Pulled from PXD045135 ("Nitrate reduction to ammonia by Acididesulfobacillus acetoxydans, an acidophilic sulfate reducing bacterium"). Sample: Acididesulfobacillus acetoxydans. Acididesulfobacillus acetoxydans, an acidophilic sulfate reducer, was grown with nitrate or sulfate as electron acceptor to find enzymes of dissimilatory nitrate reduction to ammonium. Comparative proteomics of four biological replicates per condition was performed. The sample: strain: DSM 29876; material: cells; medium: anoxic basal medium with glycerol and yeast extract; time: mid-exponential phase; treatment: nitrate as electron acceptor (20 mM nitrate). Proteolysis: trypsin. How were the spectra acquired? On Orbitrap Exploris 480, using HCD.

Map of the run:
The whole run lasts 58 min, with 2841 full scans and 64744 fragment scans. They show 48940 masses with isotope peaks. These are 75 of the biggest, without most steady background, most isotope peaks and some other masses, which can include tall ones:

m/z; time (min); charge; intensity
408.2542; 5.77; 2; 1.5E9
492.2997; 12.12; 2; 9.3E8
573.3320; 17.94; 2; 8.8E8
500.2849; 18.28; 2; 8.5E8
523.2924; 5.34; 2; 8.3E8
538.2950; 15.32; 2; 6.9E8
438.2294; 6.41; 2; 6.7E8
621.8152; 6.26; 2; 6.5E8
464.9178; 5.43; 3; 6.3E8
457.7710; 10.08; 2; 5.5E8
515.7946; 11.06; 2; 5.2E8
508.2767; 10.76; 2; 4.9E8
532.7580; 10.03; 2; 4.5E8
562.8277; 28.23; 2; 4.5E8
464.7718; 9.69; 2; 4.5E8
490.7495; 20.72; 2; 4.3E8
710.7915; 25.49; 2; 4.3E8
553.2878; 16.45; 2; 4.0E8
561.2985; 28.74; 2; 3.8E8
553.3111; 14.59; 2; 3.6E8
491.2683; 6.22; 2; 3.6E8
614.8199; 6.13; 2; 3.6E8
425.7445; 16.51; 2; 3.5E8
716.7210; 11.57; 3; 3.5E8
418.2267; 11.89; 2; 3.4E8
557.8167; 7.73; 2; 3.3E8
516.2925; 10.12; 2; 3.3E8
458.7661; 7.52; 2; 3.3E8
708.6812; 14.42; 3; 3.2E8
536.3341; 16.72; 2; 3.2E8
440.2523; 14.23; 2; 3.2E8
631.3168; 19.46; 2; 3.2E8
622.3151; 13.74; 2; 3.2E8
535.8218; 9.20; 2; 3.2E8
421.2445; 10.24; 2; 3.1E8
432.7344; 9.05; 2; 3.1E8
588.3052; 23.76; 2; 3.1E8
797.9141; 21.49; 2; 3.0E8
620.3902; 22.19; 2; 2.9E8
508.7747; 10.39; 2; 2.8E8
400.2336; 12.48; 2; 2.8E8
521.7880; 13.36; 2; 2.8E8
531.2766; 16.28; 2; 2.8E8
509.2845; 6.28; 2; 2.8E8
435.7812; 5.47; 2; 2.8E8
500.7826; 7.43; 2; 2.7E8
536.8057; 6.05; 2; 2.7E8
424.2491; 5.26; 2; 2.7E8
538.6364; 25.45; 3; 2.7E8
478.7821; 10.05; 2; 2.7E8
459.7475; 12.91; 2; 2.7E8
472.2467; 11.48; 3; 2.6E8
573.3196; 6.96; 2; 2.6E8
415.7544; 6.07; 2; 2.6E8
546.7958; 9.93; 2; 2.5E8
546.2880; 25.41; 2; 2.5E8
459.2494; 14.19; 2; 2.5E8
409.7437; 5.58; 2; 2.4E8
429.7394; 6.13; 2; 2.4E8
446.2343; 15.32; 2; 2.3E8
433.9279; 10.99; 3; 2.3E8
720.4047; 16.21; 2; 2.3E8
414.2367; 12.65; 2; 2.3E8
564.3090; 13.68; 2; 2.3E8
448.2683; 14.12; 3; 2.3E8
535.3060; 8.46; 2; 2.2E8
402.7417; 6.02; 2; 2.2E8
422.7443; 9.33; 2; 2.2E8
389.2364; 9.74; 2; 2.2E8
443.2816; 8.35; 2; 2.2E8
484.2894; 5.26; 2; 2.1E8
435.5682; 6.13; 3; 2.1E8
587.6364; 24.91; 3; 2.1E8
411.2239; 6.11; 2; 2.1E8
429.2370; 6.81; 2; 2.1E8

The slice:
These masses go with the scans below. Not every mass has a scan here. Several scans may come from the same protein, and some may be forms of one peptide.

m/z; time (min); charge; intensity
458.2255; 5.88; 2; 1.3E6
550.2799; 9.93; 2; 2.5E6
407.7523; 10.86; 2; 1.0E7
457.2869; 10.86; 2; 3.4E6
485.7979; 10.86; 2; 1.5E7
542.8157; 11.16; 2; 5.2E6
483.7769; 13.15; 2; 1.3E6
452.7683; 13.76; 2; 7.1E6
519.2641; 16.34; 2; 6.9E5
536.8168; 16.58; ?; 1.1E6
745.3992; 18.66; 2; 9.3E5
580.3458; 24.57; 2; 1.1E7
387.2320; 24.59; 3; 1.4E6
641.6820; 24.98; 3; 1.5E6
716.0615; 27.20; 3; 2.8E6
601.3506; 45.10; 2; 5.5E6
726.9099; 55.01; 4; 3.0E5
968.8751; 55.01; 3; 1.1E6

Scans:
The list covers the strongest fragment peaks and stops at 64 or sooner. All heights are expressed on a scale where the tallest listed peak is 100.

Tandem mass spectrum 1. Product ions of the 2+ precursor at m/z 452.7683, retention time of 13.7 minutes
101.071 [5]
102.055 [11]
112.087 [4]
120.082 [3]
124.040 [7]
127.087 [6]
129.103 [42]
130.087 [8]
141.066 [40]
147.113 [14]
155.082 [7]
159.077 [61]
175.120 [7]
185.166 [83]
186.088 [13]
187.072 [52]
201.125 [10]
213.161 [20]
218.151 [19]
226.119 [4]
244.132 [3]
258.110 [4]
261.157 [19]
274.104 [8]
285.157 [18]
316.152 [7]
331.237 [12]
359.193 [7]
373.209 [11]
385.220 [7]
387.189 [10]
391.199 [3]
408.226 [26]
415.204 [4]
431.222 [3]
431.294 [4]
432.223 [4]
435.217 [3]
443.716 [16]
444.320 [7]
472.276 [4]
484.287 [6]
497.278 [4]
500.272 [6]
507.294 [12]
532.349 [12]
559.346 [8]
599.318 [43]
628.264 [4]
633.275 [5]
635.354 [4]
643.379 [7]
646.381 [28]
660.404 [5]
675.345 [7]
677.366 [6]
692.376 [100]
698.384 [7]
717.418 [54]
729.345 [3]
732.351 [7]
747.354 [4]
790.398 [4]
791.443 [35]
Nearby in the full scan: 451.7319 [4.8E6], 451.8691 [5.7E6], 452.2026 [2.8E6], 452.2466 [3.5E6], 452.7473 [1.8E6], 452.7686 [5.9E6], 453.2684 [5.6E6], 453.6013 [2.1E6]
Putative peptide: IVGQVFNK (prob. 0.99)
Source protein: ABC transporter periplasmic binding domain protein (DEACI_0593, A0A8S0XV21)
Interpreted peaks: 101.071 immonium Q; 120.082 immonium F; 129.103 y1-H2O; 130.087 y1-NH3; 147.113 y1; 185.166 a2; 213.161 b2; 244.132 y2-NH3; 261.157 y2; 285.157 internal VGQ; 391.199 y3-NH3; 408.226 y3; 432.223 internal GQVF; 507.294 y4; 635.354 y5; 675.345 y6-NH3; 692.376 y6; 791.443 y7
Probable co-eluting peptide: GEASDLLAK (2+), giving 187.072 b2; 218.151 y2; 258.110 b3; 331.237 y3; 444.320 y4; 559.346 y5; 646.381 y6; 717.418 y7

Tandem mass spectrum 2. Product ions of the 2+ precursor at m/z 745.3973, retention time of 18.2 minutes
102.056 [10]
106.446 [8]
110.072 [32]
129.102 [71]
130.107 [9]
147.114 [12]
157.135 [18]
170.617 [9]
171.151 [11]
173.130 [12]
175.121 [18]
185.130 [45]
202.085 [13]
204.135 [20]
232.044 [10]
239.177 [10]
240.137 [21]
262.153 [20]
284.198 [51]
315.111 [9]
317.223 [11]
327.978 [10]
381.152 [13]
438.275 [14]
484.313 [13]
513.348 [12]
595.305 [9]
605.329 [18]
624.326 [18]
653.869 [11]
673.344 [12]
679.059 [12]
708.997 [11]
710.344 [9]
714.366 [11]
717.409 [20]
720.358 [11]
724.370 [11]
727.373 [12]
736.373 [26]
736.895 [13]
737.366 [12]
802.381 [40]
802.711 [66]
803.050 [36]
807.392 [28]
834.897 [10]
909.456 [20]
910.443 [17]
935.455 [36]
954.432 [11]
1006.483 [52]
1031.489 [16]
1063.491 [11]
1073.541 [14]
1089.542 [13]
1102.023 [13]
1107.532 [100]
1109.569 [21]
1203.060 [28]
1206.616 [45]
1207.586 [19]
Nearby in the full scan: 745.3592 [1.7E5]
Putative peptide: ALVVTAQSDETISR (prob. 0.99)
Source protein: Large ribosomal subunit protein uL4 (rplD, A0A8S0WEH9)
Interpreted peaks: 102.056 immonium E; 157.135 a2; 175.121 y1; 185.130 b2; 262.153 y2; 284.198 b3; 484.313 b5; 605.329 y5; 720.358 y6; 736.895 p-NH3++; 807.392 y7; 935.455 y8; 1006.483 y9; 1089.542 y10-H2O; 1107.532 y10; 1206.616 y11

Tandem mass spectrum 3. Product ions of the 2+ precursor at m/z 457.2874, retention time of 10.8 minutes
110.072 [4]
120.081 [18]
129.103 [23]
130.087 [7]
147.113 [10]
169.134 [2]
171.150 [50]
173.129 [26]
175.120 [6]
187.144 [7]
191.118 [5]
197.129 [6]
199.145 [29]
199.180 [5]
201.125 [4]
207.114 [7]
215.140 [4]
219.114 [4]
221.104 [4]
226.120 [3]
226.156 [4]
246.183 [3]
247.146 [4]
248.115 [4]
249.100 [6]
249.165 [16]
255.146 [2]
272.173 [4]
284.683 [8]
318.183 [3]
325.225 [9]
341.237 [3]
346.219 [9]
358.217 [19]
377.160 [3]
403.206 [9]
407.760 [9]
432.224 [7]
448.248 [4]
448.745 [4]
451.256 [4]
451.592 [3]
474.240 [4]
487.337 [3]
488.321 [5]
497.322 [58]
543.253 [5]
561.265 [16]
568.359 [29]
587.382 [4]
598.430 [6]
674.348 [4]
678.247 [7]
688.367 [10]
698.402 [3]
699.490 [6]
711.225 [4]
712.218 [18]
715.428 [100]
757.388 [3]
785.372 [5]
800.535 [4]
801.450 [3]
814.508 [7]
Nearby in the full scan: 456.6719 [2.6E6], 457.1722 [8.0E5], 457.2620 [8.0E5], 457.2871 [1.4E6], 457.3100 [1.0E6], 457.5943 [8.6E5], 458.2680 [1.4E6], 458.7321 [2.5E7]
Putative peptide: VVFAPKPR (prob. 0.99)
Source protein: Large ribosomal subunit protein uL4 (rplD, A0A8S0WEH9)
Interpreted peaks: 120.081 immonium F; 171.150 a2; 175.120 y1; 191.118 internal FA-CO; 199.145 b2; 219.114 internal FA; 226.156 internal PK; 247.146 internal VF; 249.165 y4++; 255.146 y2-NH3; 272.173 y2; 284.683 y5++; 318.183 internal VFA; 358.217 y6++; 497.322 y4; 568.359 y5; 698.402 y6-NH3; 715.428 y6

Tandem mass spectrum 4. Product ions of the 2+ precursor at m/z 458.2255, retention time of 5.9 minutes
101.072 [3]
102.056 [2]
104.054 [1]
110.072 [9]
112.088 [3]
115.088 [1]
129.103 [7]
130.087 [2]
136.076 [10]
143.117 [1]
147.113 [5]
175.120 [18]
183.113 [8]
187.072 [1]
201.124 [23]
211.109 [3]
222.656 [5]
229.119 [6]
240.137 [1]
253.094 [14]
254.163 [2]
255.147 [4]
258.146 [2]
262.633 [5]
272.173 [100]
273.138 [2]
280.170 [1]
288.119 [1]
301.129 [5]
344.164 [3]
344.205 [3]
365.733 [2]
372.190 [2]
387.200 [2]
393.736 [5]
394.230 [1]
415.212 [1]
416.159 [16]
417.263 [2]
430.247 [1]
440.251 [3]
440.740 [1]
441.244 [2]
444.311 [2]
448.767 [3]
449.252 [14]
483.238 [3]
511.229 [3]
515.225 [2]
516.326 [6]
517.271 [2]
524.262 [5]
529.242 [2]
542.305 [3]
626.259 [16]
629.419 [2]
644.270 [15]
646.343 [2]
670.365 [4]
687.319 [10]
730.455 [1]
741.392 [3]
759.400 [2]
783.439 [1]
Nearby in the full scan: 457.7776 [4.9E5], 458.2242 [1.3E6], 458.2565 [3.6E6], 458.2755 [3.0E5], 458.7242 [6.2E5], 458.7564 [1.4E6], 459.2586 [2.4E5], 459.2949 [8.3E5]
Putative peptide: EVYHDPR (prob. 0.99)
Source protein: ABC transporter periplasmic binding domain protein (DEACI_0593, A0A8S0XV21)
Interpreted peaks: 102.056 a1; 110.072 immonium H; 112.088 immonium R-NH3; 136.076 immonium Y; 175.120 y1; 201.124 a2; 211.109 b2-H2O; 229.119 b2; 253.094 internal HD; 254.163 y2-H2O; 255.147 y2-NH3; 262.633 y4++; 272.173 y2; 273.138 internal YH-CO; 301.129 internal YH; 344.164 y5++; 387.200 y3; 416.159 internal YHD; 511.229 b4-H2O; 515.225 internal VYHD; 524.262 y4; 529.242 b4; 626.259 b5-H2O; 644.270 b5; 687.319 y5

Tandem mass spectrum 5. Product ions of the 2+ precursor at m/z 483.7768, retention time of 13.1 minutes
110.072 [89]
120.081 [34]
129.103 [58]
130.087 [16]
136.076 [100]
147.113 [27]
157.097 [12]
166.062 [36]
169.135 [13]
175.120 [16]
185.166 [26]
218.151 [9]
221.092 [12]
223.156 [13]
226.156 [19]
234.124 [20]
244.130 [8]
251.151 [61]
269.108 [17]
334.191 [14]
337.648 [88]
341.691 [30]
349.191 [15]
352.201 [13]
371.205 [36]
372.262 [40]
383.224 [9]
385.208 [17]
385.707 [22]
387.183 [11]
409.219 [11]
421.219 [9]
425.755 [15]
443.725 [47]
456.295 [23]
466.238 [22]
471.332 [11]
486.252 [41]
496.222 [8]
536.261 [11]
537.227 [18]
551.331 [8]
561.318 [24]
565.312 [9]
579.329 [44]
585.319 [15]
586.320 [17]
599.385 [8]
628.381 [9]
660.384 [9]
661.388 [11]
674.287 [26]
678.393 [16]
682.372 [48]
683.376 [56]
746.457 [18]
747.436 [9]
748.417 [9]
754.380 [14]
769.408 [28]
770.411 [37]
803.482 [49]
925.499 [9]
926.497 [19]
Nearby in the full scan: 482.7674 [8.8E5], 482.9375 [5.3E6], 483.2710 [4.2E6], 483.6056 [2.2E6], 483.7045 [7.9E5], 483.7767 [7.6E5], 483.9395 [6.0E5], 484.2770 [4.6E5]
Putative peptide: YGFQVPKK (prob. 0.99)
Source protein: Large ribosomal subunit protein uL4 (rplD, A0A8S0WEH9)
Interpreted peaks: 120.081 immonium F; 129.103 y1-H2O; 130.087 y1-NH3; 136.076 immonium Y; 147.113 y1; 221.092 b2; 372.262 y3; 471.332 y4; 496.222 b4; 599.385 y5; 746.457 y6; 803.482 y7
Probable co-eluting peptide: IHTGIGVSPVHMAK (3+), giving 218.151 y2; 251.151 b2; 349.191 y3; 352.201 b3; 409.219 b4; 486.252 y4; 579.329 b6; 585.319 y5; 678.393 b7; 682.372 y6; 769.408 y7; 925.499 y9

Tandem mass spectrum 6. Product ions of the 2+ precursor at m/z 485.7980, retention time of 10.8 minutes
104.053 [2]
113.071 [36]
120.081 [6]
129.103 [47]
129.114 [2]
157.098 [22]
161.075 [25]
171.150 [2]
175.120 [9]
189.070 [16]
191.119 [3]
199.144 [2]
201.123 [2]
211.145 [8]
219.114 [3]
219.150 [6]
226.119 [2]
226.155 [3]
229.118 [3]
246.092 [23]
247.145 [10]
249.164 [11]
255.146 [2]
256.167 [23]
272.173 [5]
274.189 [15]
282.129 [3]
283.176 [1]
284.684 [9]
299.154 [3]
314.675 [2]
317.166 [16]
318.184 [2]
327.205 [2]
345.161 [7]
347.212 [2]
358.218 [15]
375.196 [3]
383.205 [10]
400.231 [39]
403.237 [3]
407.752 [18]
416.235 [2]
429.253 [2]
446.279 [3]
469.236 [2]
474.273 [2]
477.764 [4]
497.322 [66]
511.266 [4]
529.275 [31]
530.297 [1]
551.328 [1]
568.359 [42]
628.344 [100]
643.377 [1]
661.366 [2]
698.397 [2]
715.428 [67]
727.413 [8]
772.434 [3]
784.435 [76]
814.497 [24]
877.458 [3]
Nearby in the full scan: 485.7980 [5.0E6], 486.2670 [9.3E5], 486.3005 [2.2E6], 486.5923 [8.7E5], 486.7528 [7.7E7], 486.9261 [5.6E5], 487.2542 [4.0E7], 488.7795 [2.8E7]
Against scan 3, the neutral mass is about 57.02 Da heavier. The two peak together, so the shorter may have broken off the longer in the ion source. Shared peaks include that scan's y1, y2, y4, y4++, y5, y5++, y6 and y6++. Shifted by that mass: scan 3's b2 to 256.167 (b3 here).
Putative peptide: GVVFAPKPR (prob. 0.99)
Source protein: Large ribosomal subunit protein uL4 (rplD, A0A8S0WEH9)
Interpreted peaks: 120.081 immonium F; 129.103 a2; 129.114 immonium R; 157.098 b2; 171.150 internal VV-CO; 175.120 y1; 191.119 internal FA-CO; 199.144 internal VV; 219.114 internal FA; 219.150 internal VF-CO; 226.155 internal PK; 247.145 internal VF; 249.164 y4++; 255.146 y2-NH3; 256.167 b3; 272.173 y2; 284.684 y5++; 318.184 internal VFA; 358.218 y6++; 403.237 b4; 407.752 y7++; 446.279 a5; 474.273 b5; 497.322 y4; 551.328 y5-NH3; 568.359 y5; 698.397 y6-NH3; 715.428 y6; 814.497 y7

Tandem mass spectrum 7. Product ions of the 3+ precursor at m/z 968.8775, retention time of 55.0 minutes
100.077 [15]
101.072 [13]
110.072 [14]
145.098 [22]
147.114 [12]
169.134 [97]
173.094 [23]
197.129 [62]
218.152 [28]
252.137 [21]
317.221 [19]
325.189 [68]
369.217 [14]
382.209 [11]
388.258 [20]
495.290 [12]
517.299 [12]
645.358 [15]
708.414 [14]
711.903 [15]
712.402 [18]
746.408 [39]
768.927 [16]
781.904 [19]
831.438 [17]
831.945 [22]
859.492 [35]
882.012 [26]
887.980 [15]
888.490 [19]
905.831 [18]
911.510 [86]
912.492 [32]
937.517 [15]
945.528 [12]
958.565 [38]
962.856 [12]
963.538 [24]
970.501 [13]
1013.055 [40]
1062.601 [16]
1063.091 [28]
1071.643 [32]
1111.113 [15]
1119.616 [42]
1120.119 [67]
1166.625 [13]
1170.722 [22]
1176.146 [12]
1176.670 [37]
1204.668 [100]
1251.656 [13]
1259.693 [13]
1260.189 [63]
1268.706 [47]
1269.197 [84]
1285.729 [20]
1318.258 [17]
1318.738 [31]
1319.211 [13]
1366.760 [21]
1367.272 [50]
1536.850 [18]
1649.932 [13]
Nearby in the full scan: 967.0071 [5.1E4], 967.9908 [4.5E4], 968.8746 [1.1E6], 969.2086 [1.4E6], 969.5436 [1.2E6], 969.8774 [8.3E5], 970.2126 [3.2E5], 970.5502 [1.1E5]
Putative peptide: ATPVQGLNVFDILNHDVLVLTQEAVAK (prob. 0.99)
Source protein: Large ribosomal subunit protein uL4 (rplD, A0A8S0WEH9)
Interpreted peaks: 101.072 immonium Q; 110.072 immonium H; 145.098 a2; 147.114 y1; 169.134 internal PV-CO; 173.094 b2; 197.129 internal PV; 218.152 y2; 252.137 b3-H2O; 317.221 y3; 325.189 internal PVQ; 369.217 b4; 382.209 internal PVQG; 388.258 y4; 517.299 y5; 645.358 y6; 711.903 y13++; 712.402 y13++ isotope; 746.408 y7; 768.927 y14++; 859.492 y8; 882.012 y16++; 911.510 y25+++; 958.565 y9; 962.856 p-H2O+++; 1013.055 y18++; 1062.601 y19++; 1071.643 y10; 1111.113 y20-NH3++; 1119.616 y20++; 1120.119 y20++ isotope; 1170.722 y11; 1176.146 y21++; 1204.668 y22++; 1259.693 y23-H2O++; 1260.189 y23-NH3++; 1268.706 y23++; 1269.197 y23++ isotope; 1285.729 y12; 1318.258 y24++; 1366.760 y25++; 1367.272 y25++ isotope; 1536.850 y14; 1649.932 y15

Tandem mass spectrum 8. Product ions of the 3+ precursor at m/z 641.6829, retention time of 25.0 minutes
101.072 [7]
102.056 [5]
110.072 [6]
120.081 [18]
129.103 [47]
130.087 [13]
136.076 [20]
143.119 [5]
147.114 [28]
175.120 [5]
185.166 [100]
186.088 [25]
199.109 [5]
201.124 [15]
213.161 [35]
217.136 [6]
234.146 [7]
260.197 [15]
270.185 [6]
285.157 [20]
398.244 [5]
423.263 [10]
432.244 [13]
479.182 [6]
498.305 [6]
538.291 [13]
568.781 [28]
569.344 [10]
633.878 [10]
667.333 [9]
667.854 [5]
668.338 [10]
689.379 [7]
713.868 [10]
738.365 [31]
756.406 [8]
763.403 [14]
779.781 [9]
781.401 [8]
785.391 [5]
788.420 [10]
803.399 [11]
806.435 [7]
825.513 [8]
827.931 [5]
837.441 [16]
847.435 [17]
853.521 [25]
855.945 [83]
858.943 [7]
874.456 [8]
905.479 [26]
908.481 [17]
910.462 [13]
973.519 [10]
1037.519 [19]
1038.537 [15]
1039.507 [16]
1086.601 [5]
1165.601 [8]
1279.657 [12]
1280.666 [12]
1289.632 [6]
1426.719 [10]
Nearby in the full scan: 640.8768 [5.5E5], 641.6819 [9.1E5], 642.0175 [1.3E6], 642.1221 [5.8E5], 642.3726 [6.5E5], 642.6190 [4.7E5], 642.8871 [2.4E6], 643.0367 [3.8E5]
Against scan 1, the neutral mass is about 1018.50 Da heavier. The peaks in common include that scan's b2 and y1. Moved by the same mass: that scan's y2 to 1279.657 (y11 here), y3 to 1426.719 (y12 here).
Putative peptide: IVGQVFNKEAVAEDYIK (prob. 0.99)
Source protein: ABC transporter periplasmic binding domain protein (DEACI_0593, A0A8S0XV21)
Interpreted peaks: 101.072 immonium Q; 102.056 immonium E; 120.081 immonium F; 129.103 y1-H2O; 130.087 y1-NH3; 136.076 immonium Y; 147.114 y1; 185.166 a2; 186.088 internal GQ; 213.161 b2; 260.197 y2; 270.185 b3; 285.157 internal VGQ; 398.244 b4; 423.263 y3; 479.182 internal AEDY; 538.291 y4; 667.333 y5; 713.868 y12++; 738.365 y6; 763.403 y13++; 837.441 y7; 847.435 y15-NH3++; 855.945 y15++; 905.479 y16++; 908.481 y8; 1037.519 y9; 1086.601 b10; 1279.657 y11; 1280.666 y11 isotope; 1426.719 y12

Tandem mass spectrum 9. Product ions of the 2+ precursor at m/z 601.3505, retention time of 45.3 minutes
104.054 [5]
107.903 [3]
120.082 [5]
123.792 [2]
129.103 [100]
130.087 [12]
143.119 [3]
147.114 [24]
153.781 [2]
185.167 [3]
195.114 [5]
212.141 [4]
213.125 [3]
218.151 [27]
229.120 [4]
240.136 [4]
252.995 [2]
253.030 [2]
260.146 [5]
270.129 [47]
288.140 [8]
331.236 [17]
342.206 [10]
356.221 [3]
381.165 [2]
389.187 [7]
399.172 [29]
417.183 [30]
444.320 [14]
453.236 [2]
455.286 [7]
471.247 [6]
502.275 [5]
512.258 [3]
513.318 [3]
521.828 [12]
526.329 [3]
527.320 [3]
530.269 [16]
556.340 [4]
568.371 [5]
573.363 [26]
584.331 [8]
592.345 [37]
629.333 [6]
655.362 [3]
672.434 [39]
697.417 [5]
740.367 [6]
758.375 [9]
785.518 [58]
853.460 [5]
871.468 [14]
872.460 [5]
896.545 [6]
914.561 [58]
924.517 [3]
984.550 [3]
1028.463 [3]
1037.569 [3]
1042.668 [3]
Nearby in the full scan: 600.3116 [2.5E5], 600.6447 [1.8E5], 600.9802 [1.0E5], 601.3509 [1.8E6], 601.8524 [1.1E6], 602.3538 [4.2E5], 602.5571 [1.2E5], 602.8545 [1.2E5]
Putative peptide: EMVK[+42.0106]VLEALK (prob. 0.30); alternatively EMVK[+42.0106]VELALK (prob. 0.20); alternatively [+42.0106]-EMVKVLEALK (prob. 0.10)
Source protein: Large ribosomal subunit protein uL4 (rplD, A0A8S0WEH9), if the peptide is right
Interpreted peaks (top candidate): 104.054 immonium M; 129.103 y1-H2O; 130.087 y1-NH3; 143.119 immonium K(ac); 147.114 y1; 331.236 y3; 342.206 internal VLE; 502.275 a4; 512.258 b4-H2O; 530.269 b4; 556.340 y5-NH3; 573.363 y5; 592.345 p-H2O++; 629.333 b5; 672.434 y6; 853.460 b7-H2O; 871.468 b7; 1037.569 b9-H2O

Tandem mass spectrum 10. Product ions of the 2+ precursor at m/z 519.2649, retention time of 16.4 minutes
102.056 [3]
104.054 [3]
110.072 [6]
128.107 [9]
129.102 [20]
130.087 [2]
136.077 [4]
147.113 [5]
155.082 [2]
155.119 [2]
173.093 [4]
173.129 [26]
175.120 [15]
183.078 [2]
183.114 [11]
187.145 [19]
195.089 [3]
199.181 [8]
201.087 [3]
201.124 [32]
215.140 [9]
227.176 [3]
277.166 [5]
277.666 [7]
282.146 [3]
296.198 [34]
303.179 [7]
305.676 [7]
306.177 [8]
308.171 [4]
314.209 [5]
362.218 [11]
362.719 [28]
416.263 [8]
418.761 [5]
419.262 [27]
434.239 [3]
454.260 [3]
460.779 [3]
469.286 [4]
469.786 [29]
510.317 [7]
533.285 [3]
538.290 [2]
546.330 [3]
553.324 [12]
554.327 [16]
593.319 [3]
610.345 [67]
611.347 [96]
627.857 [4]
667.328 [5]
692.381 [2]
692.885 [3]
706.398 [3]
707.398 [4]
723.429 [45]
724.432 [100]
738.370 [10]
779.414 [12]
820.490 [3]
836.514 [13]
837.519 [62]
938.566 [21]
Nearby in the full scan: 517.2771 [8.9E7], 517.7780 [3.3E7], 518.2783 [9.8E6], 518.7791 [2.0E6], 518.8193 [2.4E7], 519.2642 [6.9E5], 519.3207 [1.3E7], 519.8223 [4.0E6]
Relative to scan 8, this peptide measures about 885.51 Da lighter. Shared peaks include scan 8's y1, y4, y5 and y6. Moved by the same mass: scan 8's b10 to 201.087 (b2 here).
Putative peptide: EAVAEDYIK (prob. 0.90)
Source protein: ABC transporter periplasmic binding domain protein (DEACI_0593, A0A8S0XV21)
Interpreted peaks: 102.056 a1; 129.102 y1-H2O; 130.087 y1-NH3; 136.077 immonium Y; 147.113 y1; 173.093 a2; 183.078 b2-H2O; 201.087 b2; 282.146 b3-H2O; 538.290 y4; 667.328 y5; 738.370 y6
Probable co-eluting peptide: VTILGHLQR (2+), giving 175.120 y1; 201.124 b2; 303.179 y2; 314.209 b3; 416.263 y3; 553.324 y4; 610.345 y5; 723.429 y6; 836.514 y7

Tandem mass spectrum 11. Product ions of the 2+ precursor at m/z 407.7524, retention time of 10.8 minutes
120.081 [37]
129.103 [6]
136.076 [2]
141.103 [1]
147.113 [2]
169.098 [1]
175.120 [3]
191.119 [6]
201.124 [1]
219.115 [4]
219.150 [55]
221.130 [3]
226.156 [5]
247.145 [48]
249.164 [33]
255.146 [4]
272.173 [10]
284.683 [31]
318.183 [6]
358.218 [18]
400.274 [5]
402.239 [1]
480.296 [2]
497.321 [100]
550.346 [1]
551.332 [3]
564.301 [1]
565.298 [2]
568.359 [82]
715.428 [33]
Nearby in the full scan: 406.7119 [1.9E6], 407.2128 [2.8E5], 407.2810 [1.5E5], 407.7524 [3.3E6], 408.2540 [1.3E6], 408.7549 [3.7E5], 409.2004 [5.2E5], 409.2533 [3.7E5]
Against scan 3, this peptide measures about 99.07 Da lighter. The two peak together, so the shorter may have broken off the longer in the ion source. Shared peaks include scan 3's y1, y2, y4, y4++, y5, y5++, y6 and y6++.
Putative peptide: VFAPKPR (prob. 0.99)
Source protein: Large ribosomal subunit protein uL4 (rplD, A0A8S0WEH9)
Interpreted peaks: 120.081 immonium F; 141.103 internal AP-CO; 169.098 internal AP; 175.120 y1; 191.119 internal FA-CO; 219.115 internal FA; 219.150 a2; 226.156 internal PK; 247.145 b2; 249.164 y4++; 255.146 y2-NH3; 272.173 y2; 284.683 y5++; 318.183 b3; 358.218 y6++; 480.296 y4-NH3; 497.321 y4; 551.332 y5-NH3; 568.359 y5; 715.428 y6

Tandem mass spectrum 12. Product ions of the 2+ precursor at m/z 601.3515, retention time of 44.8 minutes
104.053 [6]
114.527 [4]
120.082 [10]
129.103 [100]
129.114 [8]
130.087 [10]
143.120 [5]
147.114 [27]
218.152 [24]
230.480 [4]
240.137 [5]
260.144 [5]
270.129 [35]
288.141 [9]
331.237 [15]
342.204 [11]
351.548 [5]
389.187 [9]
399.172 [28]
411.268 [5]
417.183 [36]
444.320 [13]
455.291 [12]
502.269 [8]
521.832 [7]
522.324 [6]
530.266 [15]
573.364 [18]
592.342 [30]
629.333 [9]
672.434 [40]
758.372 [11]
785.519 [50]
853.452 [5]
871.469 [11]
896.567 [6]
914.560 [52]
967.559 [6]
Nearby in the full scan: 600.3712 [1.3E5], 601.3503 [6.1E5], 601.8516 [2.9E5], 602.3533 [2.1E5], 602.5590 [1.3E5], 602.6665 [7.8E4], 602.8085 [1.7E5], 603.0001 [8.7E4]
Putative peptide: EMVK[+42.0106]VLEALK (prob. 0.50); alternatively [+42.0106]-EMVKVLEALK (prob. 0.30)
The fragments leave the site open.
Source protein: Large ribosomal subunit protein uL4 (rplD, A0A8S0WEH9), if the peptide is right
Interpreted peaks (top candidate): 104.053 immonium M; 129.103 y1-H2O; 130.087 y1-NH3; 143.120 immonium K(ac); 147.114 y1; 331.237 y3; 342.204 internal VLE; 502.269 a4; 530.266 b4; 573.364 y5; 592.342 p-H2O++; 629.333 b5; 672.434 y6; 853.452 b7-H2O; 871.469 b7

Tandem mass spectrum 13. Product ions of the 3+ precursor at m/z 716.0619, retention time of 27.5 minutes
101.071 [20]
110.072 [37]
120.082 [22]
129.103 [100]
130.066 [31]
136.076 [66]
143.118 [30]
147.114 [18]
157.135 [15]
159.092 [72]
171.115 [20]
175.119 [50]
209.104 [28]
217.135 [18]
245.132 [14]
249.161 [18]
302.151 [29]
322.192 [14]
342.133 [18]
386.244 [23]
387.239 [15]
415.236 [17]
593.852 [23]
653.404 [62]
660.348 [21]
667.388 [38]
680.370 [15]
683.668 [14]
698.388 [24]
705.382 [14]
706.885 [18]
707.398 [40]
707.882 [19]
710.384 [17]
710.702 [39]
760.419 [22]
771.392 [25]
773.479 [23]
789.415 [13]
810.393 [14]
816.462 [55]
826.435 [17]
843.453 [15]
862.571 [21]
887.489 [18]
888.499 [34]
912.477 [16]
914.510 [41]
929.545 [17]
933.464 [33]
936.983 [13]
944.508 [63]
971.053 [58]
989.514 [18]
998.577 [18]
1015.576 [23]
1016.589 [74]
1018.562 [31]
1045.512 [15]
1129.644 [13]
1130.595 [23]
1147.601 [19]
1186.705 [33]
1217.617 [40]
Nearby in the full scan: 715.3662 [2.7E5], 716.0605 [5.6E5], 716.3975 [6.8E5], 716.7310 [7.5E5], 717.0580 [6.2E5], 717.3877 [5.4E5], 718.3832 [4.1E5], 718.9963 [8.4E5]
Putative peptide: KSGIPAVYLSWTQPEDVKK (prob. 0.90)
Source protein: ABC transporter periplasmic binding domain protein (DEACI_0593, A0A8S0XV21)
Interpreted peaks: 101.071 immonium Q; 129.103 y1-H2O; 136.076 immonium Y; 147.114 y1; 159.092 immonium W; 342.133 internal PED; 386.244 b4; 653.404 b7; 698.388 y6-NH3; 707.398 b13-H2O++; 707.882 b13-NH3++; 710.384 p-NH3+++; 816.462 b8; 826.435 y7-NH3; 843.453 y7; 929.545 b9; 944.508 y8; 998.577 b10-H2O; 1016.589 b10; 1130.595 y9; 1217.617 y10

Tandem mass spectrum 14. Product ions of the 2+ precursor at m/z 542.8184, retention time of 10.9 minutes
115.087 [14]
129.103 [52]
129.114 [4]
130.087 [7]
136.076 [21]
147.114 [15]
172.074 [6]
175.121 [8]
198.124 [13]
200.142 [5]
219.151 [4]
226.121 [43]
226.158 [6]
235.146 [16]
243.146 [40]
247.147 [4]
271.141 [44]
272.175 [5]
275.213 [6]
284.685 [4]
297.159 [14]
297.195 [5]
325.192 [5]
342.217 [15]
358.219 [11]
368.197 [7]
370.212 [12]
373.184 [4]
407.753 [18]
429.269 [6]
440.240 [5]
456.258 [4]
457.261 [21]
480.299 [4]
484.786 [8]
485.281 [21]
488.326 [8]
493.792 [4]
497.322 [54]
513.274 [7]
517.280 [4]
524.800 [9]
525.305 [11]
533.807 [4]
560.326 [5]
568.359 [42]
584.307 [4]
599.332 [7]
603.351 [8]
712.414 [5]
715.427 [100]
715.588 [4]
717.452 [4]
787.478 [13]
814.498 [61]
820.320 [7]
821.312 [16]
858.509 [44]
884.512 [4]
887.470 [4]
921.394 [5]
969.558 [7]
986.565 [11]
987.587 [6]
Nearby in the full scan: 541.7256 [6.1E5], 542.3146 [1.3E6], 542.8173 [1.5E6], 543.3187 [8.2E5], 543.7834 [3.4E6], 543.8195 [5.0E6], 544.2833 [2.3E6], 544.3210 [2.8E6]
Relative to scan 6, the neutral mass is about 114.04 Da heavier. The peaks in common include that scan's y2, y4, y5, y5++, y6, y6++, y7 and y7++. Moved by the same mass: scan 6's b2 to 271.141 (b4 here), b3 to 370.212 (b5 here), b4 to 517.280 (b6 here).
Putative peptide: GGGVVFAPKPR (prob. 0.99)
Source protein: Large ribosomal subunit protein uL4 (rplD, A0A8S0WEH9)
Interpreted peaks: 129.114 immonium R; 172.074 b3; 175.121 y1; 219.151 internal VF-CO; 226.158 internal PK; 243.146 a4; 247.147 internal VF; 271.141 b4; 272.175 y2; 284.685 y5++; 297.195 internal APK; 342.217 a5; 358.219 y6++; 370.212 b5; 407.753 y7++; 480.299 y4-NH3; 497.322 y4; 517.280 b6; 533.807 p-H2O++; 568.359 y5; 715.427 y6; 814.498 y7

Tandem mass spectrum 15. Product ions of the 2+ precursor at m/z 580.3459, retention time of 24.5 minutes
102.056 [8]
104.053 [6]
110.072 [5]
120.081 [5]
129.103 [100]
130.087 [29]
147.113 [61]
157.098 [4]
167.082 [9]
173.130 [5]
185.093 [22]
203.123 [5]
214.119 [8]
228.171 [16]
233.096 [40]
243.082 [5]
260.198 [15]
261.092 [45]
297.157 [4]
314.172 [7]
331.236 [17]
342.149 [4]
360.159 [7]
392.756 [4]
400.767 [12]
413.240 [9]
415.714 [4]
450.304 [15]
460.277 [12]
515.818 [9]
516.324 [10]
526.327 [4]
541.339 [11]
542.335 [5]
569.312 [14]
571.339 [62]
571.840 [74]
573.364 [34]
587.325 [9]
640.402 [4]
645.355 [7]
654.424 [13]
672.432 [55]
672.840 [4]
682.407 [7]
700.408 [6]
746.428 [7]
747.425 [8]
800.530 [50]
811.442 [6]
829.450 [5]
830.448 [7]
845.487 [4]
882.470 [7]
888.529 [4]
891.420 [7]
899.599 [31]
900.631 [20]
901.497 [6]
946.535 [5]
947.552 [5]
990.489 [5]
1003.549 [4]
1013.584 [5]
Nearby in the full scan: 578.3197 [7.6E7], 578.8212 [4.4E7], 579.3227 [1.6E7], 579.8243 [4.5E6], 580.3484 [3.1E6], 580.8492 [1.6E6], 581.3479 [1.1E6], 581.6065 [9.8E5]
Putative peptide: EMVKVLEALK (prob. 0.99)
Source protein: Large ribosomal subunit protein uL4 (rplD, A0A8S0WEH9)
Interpreted peaks: 102.056 a1; 104.053 immonium M; 129.103 y1-H2O; 130.087 y1-NH3; 147.113 y1; 228.171 internal VK; 233.096 a2; 243.082 b2-H2O; 260.198 y2; 261.092 b2; 314.172 internal LEA; 331.236 y3; 342.149 b3-H2O; 360.159 b3; 400.767 y7++; 413.240 internal VLEA; 450.304 y8++; 460.277 y4; 515.818 y9++; 516.324 y9++ isotope; 569.312 b5-H2O; 571.339 p-H2O++; 571.840 p-H2O++ isotope; 573.364 y5; 587.325 b5; 654.424 y6-H2O; 672.432 y6; 682.407 b6-H2O; 700.408 b6; 800.530 y7; 811.442 b7-H2O; 829.450 b7; 882.470 b8-H2O; 899.599 y8; 1013.584 b9

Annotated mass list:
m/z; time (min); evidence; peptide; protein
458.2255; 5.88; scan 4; EVYHDPR; ABC transporter periplasmic binding domain protein (A0A8S0XV21)
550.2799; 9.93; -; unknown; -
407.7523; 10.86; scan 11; VFAPKPR; rplD
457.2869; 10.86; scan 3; VVFAPKPR; rplD
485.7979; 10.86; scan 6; GVVFAPKPR; rplD
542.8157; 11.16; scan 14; GGGVVFAPKPR; rplD
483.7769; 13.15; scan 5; YGFQVPKK; rplD
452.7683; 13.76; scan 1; IVGQVFNK; ABC transporter periplasmic binding domain protein (A0A8S0XV21)
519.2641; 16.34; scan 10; EAVAEDYIK; ABC transporter periplasmic binding domain protein (A0A8S0XV21)
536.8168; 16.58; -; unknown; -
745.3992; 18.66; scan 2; ALVVTAQSDETISR; rplD
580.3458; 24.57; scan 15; EMVKVLEALK; rplD
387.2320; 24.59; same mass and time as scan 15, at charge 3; EMVKVLEALK; rplD
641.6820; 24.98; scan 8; IVGQVFNKEAVAEDYIK; ABC transporter periplasmic binding domain protein (A0A8S0XV21)
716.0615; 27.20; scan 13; KSGIPAVYLSWTQPEDVKK; ABC transporter periplasmic binding domain protein (A0A8S0XV21)
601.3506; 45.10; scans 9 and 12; EMVK[+42.0106]VLEALK (only a guess); rplD, if the peptide is right
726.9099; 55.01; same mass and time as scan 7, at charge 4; ATPVQGLNVFDILNHDVLVLTQEAVAK; rplD
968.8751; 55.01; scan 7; ATPVQGLNVFDILNHDVLVLTQEAVAK; rplD

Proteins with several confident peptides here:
- Scans 1, 4, 8, 10 and 13: 5 peptides of ABC transporter periplasmic binding domain protein (DEACI_0593, A0A8S0XV21). These scans cover residues 142-160, 164-180 and 266-272 of its 352 residues.
- Scans 2, 3, 5, 6, 7, 11, 14 and 15: 8 peptides of Large ribosomal subunit protein uL4 (rplD, A0A8S0WEH9). These scans cover residues 85-95, 97-104, 138-147, 152-165 and 175-201 of its 207 residues. Scans 9 and 12 may belong here too.